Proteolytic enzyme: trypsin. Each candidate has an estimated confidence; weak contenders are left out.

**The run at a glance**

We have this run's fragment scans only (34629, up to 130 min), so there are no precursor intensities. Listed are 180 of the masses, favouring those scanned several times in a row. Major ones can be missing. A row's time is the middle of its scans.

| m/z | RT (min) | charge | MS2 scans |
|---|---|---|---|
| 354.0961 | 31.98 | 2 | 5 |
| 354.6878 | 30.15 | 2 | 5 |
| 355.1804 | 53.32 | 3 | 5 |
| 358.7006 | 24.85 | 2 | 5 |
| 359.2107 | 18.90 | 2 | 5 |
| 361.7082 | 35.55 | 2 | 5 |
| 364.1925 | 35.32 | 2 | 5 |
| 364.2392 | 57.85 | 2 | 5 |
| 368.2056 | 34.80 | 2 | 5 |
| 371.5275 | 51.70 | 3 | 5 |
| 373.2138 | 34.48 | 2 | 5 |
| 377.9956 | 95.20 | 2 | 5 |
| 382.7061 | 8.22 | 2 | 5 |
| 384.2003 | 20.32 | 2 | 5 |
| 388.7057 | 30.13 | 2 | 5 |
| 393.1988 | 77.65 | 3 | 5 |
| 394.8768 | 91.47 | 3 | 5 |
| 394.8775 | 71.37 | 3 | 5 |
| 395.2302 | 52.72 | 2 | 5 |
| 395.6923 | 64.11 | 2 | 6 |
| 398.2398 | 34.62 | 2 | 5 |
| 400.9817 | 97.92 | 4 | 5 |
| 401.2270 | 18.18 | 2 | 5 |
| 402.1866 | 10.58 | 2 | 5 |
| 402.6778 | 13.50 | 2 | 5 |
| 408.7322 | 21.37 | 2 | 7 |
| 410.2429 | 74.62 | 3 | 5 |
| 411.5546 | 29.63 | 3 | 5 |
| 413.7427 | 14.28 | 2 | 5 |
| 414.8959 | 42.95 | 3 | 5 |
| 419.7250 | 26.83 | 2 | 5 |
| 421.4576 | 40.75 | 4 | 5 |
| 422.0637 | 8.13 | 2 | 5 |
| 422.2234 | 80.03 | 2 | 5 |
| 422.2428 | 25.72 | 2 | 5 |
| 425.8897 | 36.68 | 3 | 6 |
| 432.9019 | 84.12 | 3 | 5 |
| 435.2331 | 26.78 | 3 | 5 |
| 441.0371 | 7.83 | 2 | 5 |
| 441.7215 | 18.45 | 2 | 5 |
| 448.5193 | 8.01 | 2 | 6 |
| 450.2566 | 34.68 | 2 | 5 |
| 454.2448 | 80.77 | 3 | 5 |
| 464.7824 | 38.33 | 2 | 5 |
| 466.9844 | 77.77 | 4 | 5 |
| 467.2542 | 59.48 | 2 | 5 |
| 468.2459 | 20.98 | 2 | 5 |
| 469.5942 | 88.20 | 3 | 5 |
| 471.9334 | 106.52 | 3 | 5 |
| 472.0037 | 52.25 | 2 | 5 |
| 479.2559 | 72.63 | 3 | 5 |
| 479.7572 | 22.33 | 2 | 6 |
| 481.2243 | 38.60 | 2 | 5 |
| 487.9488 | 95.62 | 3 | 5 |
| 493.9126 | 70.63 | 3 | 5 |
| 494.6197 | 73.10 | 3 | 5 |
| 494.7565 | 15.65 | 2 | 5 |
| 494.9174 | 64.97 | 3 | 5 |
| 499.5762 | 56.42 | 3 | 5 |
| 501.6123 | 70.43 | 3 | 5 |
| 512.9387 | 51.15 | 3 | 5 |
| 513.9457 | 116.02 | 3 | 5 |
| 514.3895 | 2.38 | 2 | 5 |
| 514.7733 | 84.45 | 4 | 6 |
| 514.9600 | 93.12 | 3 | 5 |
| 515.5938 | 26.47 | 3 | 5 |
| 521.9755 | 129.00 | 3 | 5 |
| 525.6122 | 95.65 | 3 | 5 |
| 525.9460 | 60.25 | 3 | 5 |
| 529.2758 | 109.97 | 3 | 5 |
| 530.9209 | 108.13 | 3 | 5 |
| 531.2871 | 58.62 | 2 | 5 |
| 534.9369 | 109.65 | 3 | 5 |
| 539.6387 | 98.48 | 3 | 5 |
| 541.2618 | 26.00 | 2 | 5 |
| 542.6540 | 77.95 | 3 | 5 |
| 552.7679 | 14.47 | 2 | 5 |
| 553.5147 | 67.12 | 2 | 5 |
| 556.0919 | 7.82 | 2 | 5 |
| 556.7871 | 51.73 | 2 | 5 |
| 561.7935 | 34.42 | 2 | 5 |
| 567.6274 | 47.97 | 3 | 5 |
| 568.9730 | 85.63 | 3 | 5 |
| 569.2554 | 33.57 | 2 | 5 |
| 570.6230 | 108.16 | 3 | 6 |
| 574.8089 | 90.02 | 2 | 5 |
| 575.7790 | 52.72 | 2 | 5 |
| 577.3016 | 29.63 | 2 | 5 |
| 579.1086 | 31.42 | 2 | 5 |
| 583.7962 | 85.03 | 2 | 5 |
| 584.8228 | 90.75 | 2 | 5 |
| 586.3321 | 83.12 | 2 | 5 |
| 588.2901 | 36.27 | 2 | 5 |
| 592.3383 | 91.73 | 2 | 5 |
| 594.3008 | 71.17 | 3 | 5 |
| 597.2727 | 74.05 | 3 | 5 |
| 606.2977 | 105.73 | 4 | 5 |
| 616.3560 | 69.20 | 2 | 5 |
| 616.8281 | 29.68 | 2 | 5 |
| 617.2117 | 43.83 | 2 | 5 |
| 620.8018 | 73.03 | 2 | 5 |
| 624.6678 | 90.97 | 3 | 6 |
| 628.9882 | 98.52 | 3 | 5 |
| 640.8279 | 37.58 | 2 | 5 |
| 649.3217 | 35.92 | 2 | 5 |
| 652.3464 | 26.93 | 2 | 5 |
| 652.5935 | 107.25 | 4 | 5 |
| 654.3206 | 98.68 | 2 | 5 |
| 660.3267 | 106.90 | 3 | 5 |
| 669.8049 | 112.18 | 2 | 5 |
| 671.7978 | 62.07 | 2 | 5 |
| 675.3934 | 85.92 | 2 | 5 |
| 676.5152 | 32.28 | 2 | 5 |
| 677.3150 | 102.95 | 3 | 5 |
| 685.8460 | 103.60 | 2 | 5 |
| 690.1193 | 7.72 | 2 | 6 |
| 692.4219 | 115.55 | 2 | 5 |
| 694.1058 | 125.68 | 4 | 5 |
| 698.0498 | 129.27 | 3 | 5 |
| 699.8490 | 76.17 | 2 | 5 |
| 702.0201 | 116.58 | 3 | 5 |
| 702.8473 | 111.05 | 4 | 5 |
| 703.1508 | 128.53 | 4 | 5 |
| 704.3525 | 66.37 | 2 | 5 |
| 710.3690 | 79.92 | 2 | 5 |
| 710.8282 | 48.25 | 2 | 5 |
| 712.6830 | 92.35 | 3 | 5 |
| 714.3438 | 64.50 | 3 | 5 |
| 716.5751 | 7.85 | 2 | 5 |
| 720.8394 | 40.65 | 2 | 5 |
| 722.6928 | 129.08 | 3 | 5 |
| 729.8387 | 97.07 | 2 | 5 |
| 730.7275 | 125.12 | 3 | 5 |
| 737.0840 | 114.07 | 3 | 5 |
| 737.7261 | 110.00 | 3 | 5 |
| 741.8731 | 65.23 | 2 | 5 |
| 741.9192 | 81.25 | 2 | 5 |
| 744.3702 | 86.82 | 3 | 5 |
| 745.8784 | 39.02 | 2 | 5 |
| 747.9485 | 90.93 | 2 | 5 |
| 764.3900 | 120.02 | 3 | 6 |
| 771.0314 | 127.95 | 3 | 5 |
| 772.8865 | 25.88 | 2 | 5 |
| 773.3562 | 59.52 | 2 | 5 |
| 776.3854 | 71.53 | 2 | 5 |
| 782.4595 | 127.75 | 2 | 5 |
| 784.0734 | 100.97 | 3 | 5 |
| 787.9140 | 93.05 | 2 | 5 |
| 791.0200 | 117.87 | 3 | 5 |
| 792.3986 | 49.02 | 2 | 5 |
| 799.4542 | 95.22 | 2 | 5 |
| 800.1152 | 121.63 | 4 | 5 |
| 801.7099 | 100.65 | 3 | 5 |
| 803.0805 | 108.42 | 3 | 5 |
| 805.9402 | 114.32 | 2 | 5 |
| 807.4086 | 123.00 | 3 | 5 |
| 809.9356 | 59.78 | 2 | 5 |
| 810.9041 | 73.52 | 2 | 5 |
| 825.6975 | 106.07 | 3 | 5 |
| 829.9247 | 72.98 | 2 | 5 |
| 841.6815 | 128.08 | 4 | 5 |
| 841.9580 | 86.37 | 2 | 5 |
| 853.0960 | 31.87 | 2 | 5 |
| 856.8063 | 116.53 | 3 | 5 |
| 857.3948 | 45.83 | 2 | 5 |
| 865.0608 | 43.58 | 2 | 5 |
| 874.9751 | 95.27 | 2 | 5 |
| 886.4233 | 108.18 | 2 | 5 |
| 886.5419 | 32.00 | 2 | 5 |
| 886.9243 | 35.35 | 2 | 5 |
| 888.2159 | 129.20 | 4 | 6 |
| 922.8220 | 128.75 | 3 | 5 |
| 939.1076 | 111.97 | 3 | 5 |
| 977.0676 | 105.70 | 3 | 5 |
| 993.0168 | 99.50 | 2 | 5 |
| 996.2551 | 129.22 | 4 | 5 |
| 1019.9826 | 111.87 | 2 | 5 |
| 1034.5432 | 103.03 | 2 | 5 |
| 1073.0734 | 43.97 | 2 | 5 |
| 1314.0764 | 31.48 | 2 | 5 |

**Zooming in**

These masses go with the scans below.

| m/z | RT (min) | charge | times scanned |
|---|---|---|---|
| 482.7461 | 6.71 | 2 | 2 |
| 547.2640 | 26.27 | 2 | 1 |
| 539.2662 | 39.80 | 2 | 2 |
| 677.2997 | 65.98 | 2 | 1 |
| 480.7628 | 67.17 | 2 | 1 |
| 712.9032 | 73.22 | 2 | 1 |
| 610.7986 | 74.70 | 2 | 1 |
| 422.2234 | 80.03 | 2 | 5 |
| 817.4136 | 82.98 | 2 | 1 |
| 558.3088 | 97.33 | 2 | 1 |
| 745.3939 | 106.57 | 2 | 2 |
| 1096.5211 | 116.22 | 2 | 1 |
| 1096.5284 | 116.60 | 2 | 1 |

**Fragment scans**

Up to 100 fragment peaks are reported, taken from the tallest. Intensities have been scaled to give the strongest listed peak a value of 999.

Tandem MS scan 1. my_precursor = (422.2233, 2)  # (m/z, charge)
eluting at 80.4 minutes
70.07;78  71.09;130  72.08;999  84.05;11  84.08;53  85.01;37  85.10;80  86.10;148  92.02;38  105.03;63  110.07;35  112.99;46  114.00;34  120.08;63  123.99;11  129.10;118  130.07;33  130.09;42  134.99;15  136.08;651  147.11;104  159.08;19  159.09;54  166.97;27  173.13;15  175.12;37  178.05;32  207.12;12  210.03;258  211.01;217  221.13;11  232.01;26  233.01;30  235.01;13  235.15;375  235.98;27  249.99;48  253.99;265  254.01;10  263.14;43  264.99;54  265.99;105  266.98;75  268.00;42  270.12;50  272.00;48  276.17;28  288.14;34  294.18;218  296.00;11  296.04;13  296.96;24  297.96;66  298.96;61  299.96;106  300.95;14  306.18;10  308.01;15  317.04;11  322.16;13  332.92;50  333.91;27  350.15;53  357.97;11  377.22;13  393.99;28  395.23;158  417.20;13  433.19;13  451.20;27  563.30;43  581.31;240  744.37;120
Proposed peptides: no reliable match

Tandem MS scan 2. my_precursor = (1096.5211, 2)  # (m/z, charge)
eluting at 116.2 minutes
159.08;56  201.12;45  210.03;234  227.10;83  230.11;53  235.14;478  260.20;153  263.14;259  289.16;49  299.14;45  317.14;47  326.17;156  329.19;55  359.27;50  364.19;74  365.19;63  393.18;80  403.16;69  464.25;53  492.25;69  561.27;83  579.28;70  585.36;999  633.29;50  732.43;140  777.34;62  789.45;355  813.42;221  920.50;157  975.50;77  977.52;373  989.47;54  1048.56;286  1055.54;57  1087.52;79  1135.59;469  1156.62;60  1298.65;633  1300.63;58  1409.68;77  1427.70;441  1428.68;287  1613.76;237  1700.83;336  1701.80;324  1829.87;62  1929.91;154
Proposed peptides:
  YVTGASWEYSAGMGFPEVIK, probability 99%
Peak labels: 159.08 -> int(TG); 201.12 -> int(VT); 227.10 -> int(PE); 235.14 -> a2; 260.20 -> y2; 263.14 -> b2; 317.14 -> int(TGAS); 326.17 -> int(PEV); 329.19 -> int(VTGA); 359.27 -> y3; 364.19 -> b3; 464.25 -> a5; 492.25 -> b5; 561.27 -> b6-H2O; 579.28 -> b6; 585.36 -> y5; 732.43 -> y6; 789.45 -> y7; 920.50 -> y8; 977.52 -> y9; 1048.56 -> y10; 1087.52 -> precursor-H2O++; 1135.59 -> y11; 1298.65 -> y12; 1409.68 -> y13-H2O; 1427.70 -> y13; 1929.91 -> y18

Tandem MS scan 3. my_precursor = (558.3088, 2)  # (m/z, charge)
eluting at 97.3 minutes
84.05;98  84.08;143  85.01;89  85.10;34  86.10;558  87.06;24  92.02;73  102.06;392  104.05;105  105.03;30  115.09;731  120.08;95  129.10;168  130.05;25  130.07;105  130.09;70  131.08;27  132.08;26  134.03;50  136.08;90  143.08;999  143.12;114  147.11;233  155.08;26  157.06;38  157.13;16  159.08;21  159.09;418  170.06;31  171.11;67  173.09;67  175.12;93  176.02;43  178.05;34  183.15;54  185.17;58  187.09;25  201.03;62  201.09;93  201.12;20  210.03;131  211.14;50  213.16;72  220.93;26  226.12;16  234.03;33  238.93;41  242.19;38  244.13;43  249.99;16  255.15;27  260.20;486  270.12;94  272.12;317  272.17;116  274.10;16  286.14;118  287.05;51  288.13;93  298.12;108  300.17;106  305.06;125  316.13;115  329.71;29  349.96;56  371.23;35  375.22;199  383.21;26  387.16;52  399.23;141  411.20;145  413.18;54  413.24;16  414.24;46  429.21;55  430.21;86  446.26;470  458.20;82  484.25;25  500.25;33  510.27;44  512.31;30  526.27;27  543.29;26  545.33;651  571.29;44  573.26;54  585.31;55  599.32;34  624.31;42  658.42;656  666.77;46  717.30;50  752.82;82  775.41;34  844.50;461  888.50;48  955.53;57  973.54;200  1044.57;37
Proposed peptides:
  AAEWLVADLK, probability 99%
Peak labels: 84.05 -> imm E-H2O; 84.08 -> imm K-NH3; 86.10 -> imm L/I; 102.06 -> imm E; 115.09 -> a2; 129.10 -> y1-H2O; 130.09 -> y1-NH3; 143.08 -> b2; 143.12 -> int(VA-CO); 147.11 -> y1; 159.09 -> imm W; 171.11 -> int(VA); 173.09 -> int(AE-CO); 185.17 -> int(LV-CO); 201.09 -> int(AE); 213.16 -> int(LV); 242.19 -> y2-H2O; 244.13 -> a3; 260.20 -> y2; 272.12 -> b3; 286.14 -> int(VAD); 288.13 -> int(EW-CO); 298.12 -> int(EW-H2O); 300.17 -> int(WL); 316.13 -> int(EW); 329.71 -> y6++; 375.22 -> y3; 387.16 -> int(AEW); 399.23 -> int(LVAD); 411.20 -> int(EWL-H2O); 414.24 -> y7-NH3++; 429.21 -> int(EWL); 430.21 -> a4; 446.26 -> y4; 458.20 -> b4; 500.25 -> int(AEWL); 543.29 -> a5; 545.33 -> y5; 571.29 -> b5; 658.42 -> y6; 844.50 -> y7; 955.53 -> y8-H2O; 973.54 -> y8; 1044.57 -> y9

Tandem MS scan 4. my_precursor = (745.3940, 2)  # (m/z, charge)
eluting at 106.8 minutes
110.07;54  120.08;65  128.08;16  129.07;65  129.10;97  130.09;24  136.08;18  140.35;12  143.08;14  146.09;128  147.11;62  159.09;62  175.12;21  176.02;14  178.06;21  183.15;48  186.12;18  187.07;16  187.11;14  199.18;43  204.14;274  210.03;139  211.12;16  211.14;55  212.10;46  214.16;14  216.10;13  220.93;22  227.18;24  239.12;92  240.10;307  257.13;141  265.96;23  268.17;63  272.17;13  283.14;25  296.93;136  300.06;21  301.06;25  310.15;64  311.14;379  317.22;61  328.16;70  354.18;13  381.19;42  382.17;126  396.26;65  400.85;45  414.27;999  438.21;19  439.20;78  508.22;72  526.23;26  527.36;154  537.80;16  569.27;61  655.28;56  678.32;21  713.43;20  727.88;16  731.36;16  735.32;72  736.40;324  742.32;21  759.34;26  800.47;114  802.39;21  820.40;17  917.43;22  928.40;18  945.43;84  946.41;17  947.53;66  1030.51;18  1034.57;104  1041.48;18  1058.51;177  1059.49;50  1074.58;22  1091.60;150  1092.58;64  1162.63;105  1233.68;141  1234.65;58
Proposed peptides:
  QQAAGSFSWLPLGK, probability 99%
Peak labels: 120.08 -> imm F; 129.07 -> int(AG); 129.10 -> y1-H2O; 130.09 -> y1-NH3; 143.08 -> int(AA); 147.11 -> y1; 159.09 -> imm W; 183.15 -> int(LP-CO); 186.12 -> y2-H2O; 187.11 -> y2-NH3; 204.14 -> y2; 211.14 -> int(LP); 216.10 -> int(AGS); 239.12 -> b2-H2O; 240.10 -> b2-NH3; 257.13 -> b2; 268.17 -> int(PLG); 310.15 -> b3-H2O; 311.14 -> b3-NH3; 317.22 -> y3; 328.16 -> b3; 381.19 -> b4-H2O; 382.17 -> b4-NH3; 396.26 -> y4-H2O; 414.27 -> y4; 438.21 -> b5-H2O; 439.20 -> b5-NH3; 508.22 -> int(SFSW); 526.23 -> b6-NH3; 527.36 -> y5; 713.43 -> y6; 736.40 -> precursor-H2O++; 759.34 -> b8-H2O; 800.47 -> y7; 945.43 -> b9-H2O; 946.41 -> b9-NH3; 1034.57 -> y9; 1058.51 -> b10-H2O; 1059.49 -> b10-NH3; 1091.60 -> y10; 1162.63 -> y11; 1233.68 -> y12

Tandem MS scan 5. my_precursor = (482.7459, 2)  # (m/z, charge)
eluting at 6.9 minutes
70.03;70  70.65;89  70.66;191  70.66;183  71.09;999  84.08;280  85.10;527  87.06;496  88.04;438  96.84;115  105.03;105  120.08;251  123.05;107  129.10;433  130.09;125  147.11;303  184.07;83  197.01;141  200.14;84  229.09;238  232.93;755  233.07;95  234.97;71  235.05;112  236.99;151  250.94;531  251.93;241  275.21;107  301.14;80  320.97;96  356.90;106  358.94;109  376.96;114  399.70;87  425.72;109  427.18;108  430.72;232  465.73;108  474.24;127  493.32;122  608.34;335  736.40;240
Proposed peptides:
  NNQDFAKK, probability 99%
Peak labels: 84.08 -> imm K-NH3; 87.06 -> a1; 88.04 -> imm D; 120.08 -> imm F; 129.10 -> y1-H2O; 130.09 -> y1-NH3; 147.11 -> y1; 229.09 -> b2; 275.21 -> y2; 425.72 -> y7++; 474.24 -> precursor-NH3++; 493.32 -> y4; 608.34 -> y5; 736.40 -> y6

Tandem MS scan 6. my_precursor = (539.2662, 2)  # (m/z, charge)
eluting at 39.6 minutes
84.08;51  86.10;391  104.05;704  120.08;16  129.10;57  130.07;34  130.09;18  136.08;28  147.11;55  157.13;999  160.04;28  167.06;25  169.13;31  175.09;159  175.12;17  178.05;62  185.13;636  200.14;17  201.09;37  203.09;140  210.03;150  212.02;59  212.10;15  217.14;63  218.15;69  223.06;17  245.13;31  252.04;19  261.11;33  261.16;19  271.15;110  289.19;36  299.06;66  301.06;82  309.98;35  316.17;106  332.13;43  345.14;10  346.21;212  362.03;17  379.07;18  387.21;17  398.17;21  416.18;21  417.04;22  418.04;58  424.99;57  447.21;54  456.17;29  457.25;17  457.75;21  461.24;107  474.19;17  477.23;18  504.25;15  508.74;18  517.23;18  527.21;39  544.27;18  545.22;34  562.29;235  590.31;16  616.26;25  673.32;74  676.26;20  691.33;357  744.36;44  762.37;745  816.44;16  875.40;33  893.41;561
Proposed peptides:
  ALMAETDGAAK, probability 99%
Peak labels: 84.08 -> imm K-NH3; 86.10 -> imm L/I; 104.05 -> imm M; 129.10 -> y1-H2O; 130.09 -> y1-NH3; 147.11 -> y1; 157.13 -> a2; 175.09 -> int(MA-CO); 185.13 -> b2; 200.14 -> y2-H2O; 201.09 -> int(AE); 203.09 -> int(MA); 217.14 -> int(LM-CO); 218.15 -> y2; 245.13 -> int(LM); 289.19 -> y3; 316.17 -> b3; 332.13 -> int(MAE); 345.14 -> int(TDGA); 346.21 -> y4; 387.21 -> b4; 447.21 -> y9++; 461.24 -> y5; 544.27 -> y6-H2O; 562.29 -> y6; 673.32 -> y7-H2O; 691.33 -> y7; 744.36 -> y8-H2O; 762.37 -> y8; 875.40 -> y9-H2O; 893.41 -> y9

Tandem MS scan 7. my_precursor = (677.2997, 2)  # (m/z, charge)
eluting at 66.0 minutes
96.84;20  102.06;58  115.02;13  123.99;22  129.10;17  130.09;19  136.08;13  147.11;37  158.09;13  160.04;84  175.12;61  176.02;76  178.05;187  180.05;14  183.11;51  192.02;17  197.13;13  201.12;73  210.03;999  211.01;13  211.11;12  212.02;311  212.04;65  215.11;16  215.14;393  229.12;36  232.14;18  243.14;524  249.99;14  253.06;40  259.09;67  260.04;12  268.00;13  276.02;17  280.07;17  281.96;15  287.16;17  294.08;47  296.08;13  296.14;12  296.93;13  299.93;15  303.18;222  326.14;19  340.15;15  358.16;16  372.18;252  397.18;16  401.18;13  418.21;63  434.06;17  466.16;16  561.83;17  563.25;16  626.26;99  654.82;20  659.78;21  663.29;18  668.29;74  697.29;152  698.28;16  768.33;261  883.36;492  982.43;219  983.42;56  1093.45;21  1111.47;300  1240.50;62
Proposed peptides: unidentified

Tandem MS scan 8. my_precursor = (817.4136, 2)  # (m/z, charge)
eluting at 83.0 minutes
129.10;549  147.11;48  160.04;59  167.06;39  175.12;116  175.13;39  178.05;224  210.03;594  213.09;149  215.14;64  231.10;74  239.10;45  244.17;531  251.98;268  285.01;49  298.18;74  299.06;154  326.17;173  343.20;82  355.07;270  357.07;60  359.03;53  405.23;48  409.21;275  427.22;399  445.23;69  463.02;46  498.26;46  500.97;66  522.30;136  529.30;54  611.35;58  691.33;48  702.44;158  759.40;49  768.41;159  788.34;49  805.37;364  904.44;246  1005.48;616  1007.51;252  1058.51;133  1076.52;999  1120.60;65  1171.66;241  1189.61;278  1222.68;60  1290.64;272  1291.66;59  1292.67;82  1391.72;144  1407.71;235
Proposed peptides:
  ETITIATVNNGDMVR, probability 99%
Peak labels: 175.12 -> y1; 213.09 -> b2-H2O; 215.14 -> int(TI); 231.10 -> b2; 326.17 -> b3-H2O; 405.23 -> y3; 427.22 -> b4-H2O; 445.23 -> b4; 611.35 -> b6-H2O; 788.34 -> y7-NH3; 805.37 -> y7; 904.44 -> y8; 1005.48 -> y9; 1058.51 -> y10-H2O; 1076.52 -> y10; 1189.61 -> y11

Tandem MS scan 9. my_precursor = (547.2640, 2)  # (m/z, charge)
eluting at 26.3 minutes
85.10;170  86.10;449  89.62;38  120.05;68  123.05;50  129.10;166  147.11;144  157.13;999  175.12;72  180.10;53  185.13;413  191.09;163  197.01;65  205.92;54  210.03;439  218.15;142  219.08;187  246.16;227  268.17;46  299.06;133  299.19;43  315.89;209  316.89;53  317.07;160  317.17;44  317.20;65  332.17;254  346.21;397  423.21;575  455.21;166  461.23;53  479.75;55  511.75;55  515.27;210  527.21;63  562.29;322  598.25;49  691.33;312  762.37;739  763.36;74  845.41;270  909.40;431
Relative to scan 6, this peptide measures about 16.00 Da heavier. The peaks in common include that scan's b2, y1, y2, y4, y6, y7 and y8. Shifted by that mass, divided by the ion's charge: that scan's b3 to 332.17, y9 to 909.40, y9++ to 455.21.
Proposed peptides:
  ALM(ox)AETDGAAK, probability 99%
Peak labels: 86.10 -> imm L/I; 129.10 -> y1-H2O; 147.11 -> y1; 157.13 -> a2; 185.13 -> b2; 191.09 -> int(M(ox)A-CO); 218.15 -> y2; 219.08 -> int(M(ox)A); 268.17 -> b3-CH4SO; 332.17 -> b3; 346.21 -> y4; 423.21 -> y9-CH4SO++; 455.21 -> y9++; 479.75 -> y10-CH4SO++; 511.75 -> y10++; 515.27 -> precursor-CH4SO++; 562.29 -> y6; 691.33 -> y7; 762.37 -> y8; 845.41 -> y9-CH4SO; 909.40 -> y9

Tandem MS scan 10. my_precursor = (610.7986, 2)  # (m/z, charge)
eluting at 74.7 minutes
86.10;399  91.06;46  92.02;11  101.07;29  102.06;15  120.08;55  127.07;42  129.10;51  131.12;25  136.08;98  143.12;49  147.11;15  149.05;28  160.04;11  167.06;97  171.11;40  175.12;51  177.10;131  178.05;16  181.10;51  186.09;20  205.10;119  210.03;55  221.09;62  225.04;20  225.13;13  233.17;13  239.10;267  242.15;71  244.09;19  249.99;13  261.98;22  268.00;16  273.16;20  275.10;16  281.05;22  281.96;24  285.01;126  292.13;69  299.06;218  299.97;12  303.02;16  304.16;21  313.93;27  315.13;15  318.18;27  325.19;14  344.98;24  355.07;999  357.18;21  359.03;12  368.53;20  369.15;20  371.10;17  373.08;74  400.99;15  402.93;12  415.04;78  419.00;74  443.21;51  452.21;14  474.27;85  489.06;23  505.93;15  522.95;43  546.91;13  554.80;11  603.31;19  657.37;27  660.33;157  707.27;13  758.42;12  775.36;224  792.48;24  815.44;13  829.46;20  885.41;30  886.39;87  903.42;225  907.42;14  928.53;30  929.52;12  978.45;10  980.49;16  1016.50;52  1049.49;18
Proposed peptides:
  GFIQDGEGLER, probability 99%
Peak labels: 86.10 -> imm L/I; 101.07 -> imm Q; 102.06 -> imm E; 120.08 -> imm F; 175.12 -> y1; 177.10 -> a2; 205.10 -> b2; 244.09 -> int(GEG); 304.16 -> y2; 318.18 -> b3; 357.18 -> int(IQD); 443.21 -> y8-H2O++; 452.21 -> y8++; 474.27 -> y4; 603.31 -> y5; 660.33 -> y6; 775.36 -> y7; 885.41 -> y8-H2O; 886.39 -> y8-NH3; 903.42 -> y8; 1016.50 -> y9

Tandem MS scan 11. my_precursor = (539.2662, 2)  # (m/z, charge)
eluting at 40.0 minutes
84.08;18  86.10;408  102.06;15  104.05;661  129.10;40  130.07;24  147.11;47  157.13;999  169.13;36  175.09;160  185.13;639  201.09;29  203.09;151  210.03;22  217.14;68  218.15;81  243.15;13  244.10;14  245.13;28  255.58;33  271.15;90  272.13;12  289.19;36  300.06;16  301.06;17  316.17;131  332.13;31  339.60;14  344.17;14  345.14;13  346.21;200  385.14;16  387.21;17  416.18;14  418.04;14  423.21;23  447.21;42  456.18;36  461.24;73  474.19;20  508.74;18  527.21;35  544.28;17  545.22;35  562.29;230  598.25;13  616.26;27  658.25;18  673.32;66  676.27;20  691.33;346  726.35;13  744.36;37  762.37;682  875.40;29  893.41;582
The same precursor as scan 6 and at about the same time. Shared peaks include scan 6's y3, y4, y5, y6, y7, y8, y9 and y9++.
Proposed peptides:
  ALMAETDGAAK, probability 99%
Peak labels: 84.08 -> imm K-NH3; 86.10 -> imm L/I; 102.06 -> imm E; 104.05 -> imm M; 129.10 -> y1-H2O; 147.11 -> y1; 157.13 -> a2; 175.09 -> int(MA-CO); 185.13 -> b2; 201.09 -> int(AE); 203.09 -> int(MA); 217.14 -> int(LM-CO); 218.15 -> y2; 244.10 -> int(DGA); 245.13 -> int(LM); 289.19 -> y3; 316.17 -> b3; 332.13 -> int(MAE); 345.14 -> int(TDGA); 346.21 -> y4; 387.21 -> b4; 447.21 -> y9++; 461.24 -> y5; 544.28 -> y6-H2O; 562.29 -> y6; 673.32 -> y7-H2O; 691.33 -> y7; 744.36 -> y8-H2O; 762.37 -> y8; 875.40 -> y9-H2O; 893.41 -> y9

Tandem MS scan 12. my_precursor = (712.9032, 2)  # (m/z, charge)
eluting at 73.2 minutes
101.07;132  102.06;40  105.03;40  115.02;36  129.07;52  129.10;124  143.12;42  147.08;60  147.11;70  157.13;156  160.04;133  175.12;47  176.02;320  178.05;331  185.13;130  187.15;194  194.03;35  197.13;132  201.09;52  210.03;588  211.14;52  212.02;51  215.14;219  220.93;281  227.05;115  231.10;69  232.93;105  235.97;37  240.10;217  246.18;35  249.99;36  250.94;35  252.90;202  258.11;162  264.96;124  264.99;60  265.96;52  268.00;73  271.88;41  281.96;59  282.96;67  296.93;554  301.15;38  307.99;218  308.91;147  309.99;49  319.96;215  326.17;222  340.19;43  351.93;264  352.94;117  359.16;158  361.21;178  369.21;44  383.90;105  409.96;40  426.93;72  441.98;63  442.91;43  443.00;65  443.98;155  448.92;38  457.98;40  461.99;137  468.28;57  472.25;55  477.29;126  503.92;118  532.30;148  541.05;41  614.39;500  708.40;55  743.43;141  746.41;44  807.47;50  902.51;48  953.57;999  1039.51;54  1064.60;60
Proposed peptides:
  ITEQPLEPSIAVK, probability 99%
Peak labels: 101.07 -> imm Q; 102.06 -> imm E; 129.10 -> y1-H2O; 147.11 -> y1; 187.15 -> a2; 197.13 -> b2-H2O; 215.14 -> b2; 246.18 -> y2; 326.17 -> b3-H2O; 340.19 -> int(PLE); 359.16 -> int(TEQ); 369.21 -> int(PSIA); 468.28 -> y9-H2O++; 472.25 -> b4; 477.29 -> y9++; 532.30 -> y10-H2O++; 614.39 -> y6; 743.43 -> y7; 953.57 -> y9; 1064.60 -> y10-NH3

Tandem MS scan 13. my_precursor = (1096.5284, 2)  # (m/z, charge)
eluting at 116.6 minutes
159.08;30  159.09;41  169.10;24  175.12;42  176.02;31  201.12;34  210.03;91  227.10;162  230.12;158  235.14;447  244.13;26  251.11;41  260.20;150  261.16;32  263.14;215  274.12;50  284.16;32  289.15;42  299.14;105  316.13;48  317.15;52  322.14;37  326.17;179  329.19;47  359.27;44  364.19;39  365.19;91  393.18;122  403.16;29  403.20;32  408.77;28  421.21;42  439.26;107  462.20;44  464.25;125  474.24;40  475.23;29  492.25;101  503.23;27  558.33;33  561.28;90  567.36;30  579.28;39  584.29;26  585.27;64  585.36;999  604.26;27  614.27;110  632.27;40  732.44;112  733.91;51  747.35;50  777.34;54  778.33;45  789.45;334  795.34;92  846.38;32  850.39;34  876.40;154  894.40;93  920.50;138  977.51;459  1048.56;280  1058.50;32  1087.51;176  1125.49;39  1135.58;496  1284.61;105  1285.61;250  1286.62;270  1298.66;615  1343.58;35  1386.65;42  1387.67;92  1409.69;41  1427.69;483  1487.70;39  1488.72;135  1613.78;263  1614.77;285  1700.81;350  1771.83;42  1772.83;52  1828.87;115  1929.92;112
The same precursor as scan 2 and at about the same time. The peaks in common include that scan's y7, y8, y9, y10, y11, y12, y13 and y18.
Proposed peptides:
  YVTGASWEYSAGMGFPEVIK, probability 90%
Peak labels: 159.08 -> int(TG); 159.09 -> imm W; 201.12 -> int(VT); 227.10 -> int(PE); 230.12 -> int(TGA); 235.14 -> a2; 251.11 -> int(YS); 260.20 -> y2; 263.14 -> b2; 274.12 -> int(SW); 316.13 -> int(WE); 317.15 -> int(TGAS); 322.14 -> int(YSA); 326.17 -> int(PEV); 329.19 -> int(VTGA); 359.27 -> y3; 364.19 -> b3; 403.20 -> b4-H2O; 421.21 -> b4; 439.26 -> int(PEVI); 464.25 -> a5; 474.24 -> b5-H2O; 492.25 -> b5; 561.28 -> b6-H2O; 567.36 -> y5-H2O; 579.28 -> b6; 585.36 -> y5; 732.44 -> y6; 747.35 -> b7-H2O; 789.45 -> y7; 876.40 -> b8-H2O; 894.40 -> b8; 920.50 -> y8; 977.51 -> y9; 1048.56 -> y10; 1087.51 -> precursor-H2O++; 1135.58 -> y11; 1298.66 -> y12; 1409.69 -> y13-H2O; 1427.69 -> y13; 1613.78 -> y14; 1700.81 -> y15; 1771.83 -> y16; 1772.83 -> y16 isotope; 1828.87 -> y17; 1929.92 -> y18

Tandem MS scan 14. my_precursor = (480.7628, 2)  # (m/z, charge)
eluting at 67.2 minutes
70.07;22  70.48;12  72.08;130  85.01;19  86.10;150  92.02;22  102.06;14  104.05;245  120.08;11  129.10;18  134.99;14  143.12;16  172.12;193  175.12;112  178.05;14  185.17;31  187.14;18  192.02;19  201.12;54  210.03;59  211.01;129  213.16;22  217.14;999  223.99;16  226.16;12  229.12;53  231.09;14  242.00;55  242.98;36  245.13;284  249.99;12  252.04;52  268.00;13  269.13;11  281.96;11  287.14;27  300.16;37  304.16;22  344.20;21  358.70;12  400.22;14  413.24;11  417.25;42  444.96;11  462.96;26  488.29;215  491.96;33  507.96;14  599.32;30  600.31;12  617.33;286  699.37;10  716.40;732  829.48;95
Proposed peptides:
  MIVEAIER, probability 99%
Peak labels: 72.08 -> imm V; 86.10 -> imm L/I; 102.06 -> imm E; 104.05 -> imm M; 175.12 -> y1; 185.17 -> int(IV-CO); 201.12 -> int(VE-CO); 213.16 -> int(IV); 217.14 -> a2; 229.12 -> int(VE); 245.13 -> b2; 287.14 -> y2-NH3; 300.16 -> int(VEA); 304.16 -> y2; 344.20 -> b3; 358.70 -> y6++; 400.22 -> y3-NH3; 413.24 -> int(IVEA); 417.25 -> y3; 488.29 -> y4; 599.32 -> y5-H2O; 617.33 -> y5; 699.37 -> y6-NH3; 716.40 -> y6; 829.48 -> y7

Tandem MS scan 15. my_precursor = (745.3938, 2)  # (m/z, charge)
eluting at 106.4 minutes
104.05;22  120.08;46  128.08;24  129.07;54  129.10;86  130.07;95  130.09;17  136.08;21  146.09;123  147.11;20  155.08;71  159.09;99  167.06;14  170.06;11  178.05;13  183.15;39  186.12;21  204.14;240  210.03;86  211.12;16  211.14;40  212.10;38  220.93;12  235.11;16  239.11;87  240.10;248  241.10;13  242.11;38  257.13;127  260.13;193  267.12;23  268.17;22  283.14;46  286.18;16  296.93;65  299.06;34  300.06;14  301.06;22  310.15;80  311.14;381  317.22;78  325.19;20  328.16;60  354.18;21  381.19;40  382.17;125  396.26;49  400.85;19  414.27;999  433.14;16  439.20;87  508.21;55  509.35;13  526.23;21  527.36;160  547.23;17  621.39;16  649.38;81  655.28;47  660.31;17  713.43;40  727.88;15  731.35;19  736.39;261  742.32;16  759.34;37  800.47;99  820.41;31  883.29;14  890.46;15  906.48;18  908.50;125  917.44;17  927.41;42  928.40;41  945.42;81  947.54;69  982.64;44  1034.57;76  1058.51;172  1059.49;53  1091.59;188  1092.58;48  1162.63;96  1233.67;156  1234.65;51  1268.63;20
Same precursor as scan 4 and at about the same time. Recurring here: that scan's y4, y5, y6, y7, y9, y10, y11 and y12.
Proposed peptides:
  QQAAGSFSWLPLGK, probability 99%
Peak labels: 120.08 -> imm F; 129.07 -> int(AG); 129.10 -> y1-H2O; 130.09 -> y1-NH3; 147.11 -> y1; 159.09 -> imm W; 183.15 -> int(LP-CO); 186.12 -> y2-H2O; 204.14 -> y2; 211.14 -> int(LP); 235.11 -> int(SF); 239.11 -> b2-H2O; 240.10 -> b2-NH3; 257.13 -> b2; 268.17 -> int(PLG); 310.15 -> b3-H2O; 311.14 -> b3-NH3; 317.22 -> y3; 328.16 -> b3; 381.19 -> b4-H2O; 382.17 -> b4-NH3; 396.26 -> y4-H2O; 414.27 -> y4; 439.20 -> b5-NH3; 526.23 -> b6-NH3; 527.36 -> y5; 713.43 -> y6; 736.39 -> precursor-H2O++; 759.34 -> b8-H2O; 800.47 -> y7; 945.42 -> b9-H2O; 947.54 -> y8; 1034.57 -> y9; 1058.51 -> b10-H2O; 1059.49 -> b10-NH3; 1091.59 -> y10; 1162.63 -> y11; 1233.67 -> y12

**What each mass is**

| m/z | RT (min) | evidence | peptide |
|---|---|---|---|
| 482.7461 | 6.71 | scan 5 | NNQDFAKK |
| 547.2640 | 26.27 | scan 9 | ALM(ox)AETDGAAK |
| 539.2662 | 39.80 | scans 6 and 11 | ALMAETDGAAK |
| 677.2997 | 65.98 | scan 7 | not assigned |
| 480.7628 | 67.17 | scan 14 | MIVEAIER |
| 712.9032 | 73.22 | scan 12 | ITEQPLEPSIAVK |
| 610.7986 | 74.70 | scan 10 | GFIQDGEGLER |
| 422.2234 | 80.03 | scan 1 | not assigned |
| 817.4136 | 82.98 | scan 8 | ETITIATVNNGDMVR |
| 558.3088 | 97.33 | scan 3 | AAEWLVADLK |
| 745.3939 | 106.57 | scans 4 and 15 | QQAAGSFSWLPLGK |
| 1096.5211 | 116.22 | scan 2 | YVTGASWEYSAGMGFPEVIK |
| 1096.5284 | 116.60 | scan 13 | YVTGASWEYSAGMGFPEVIK |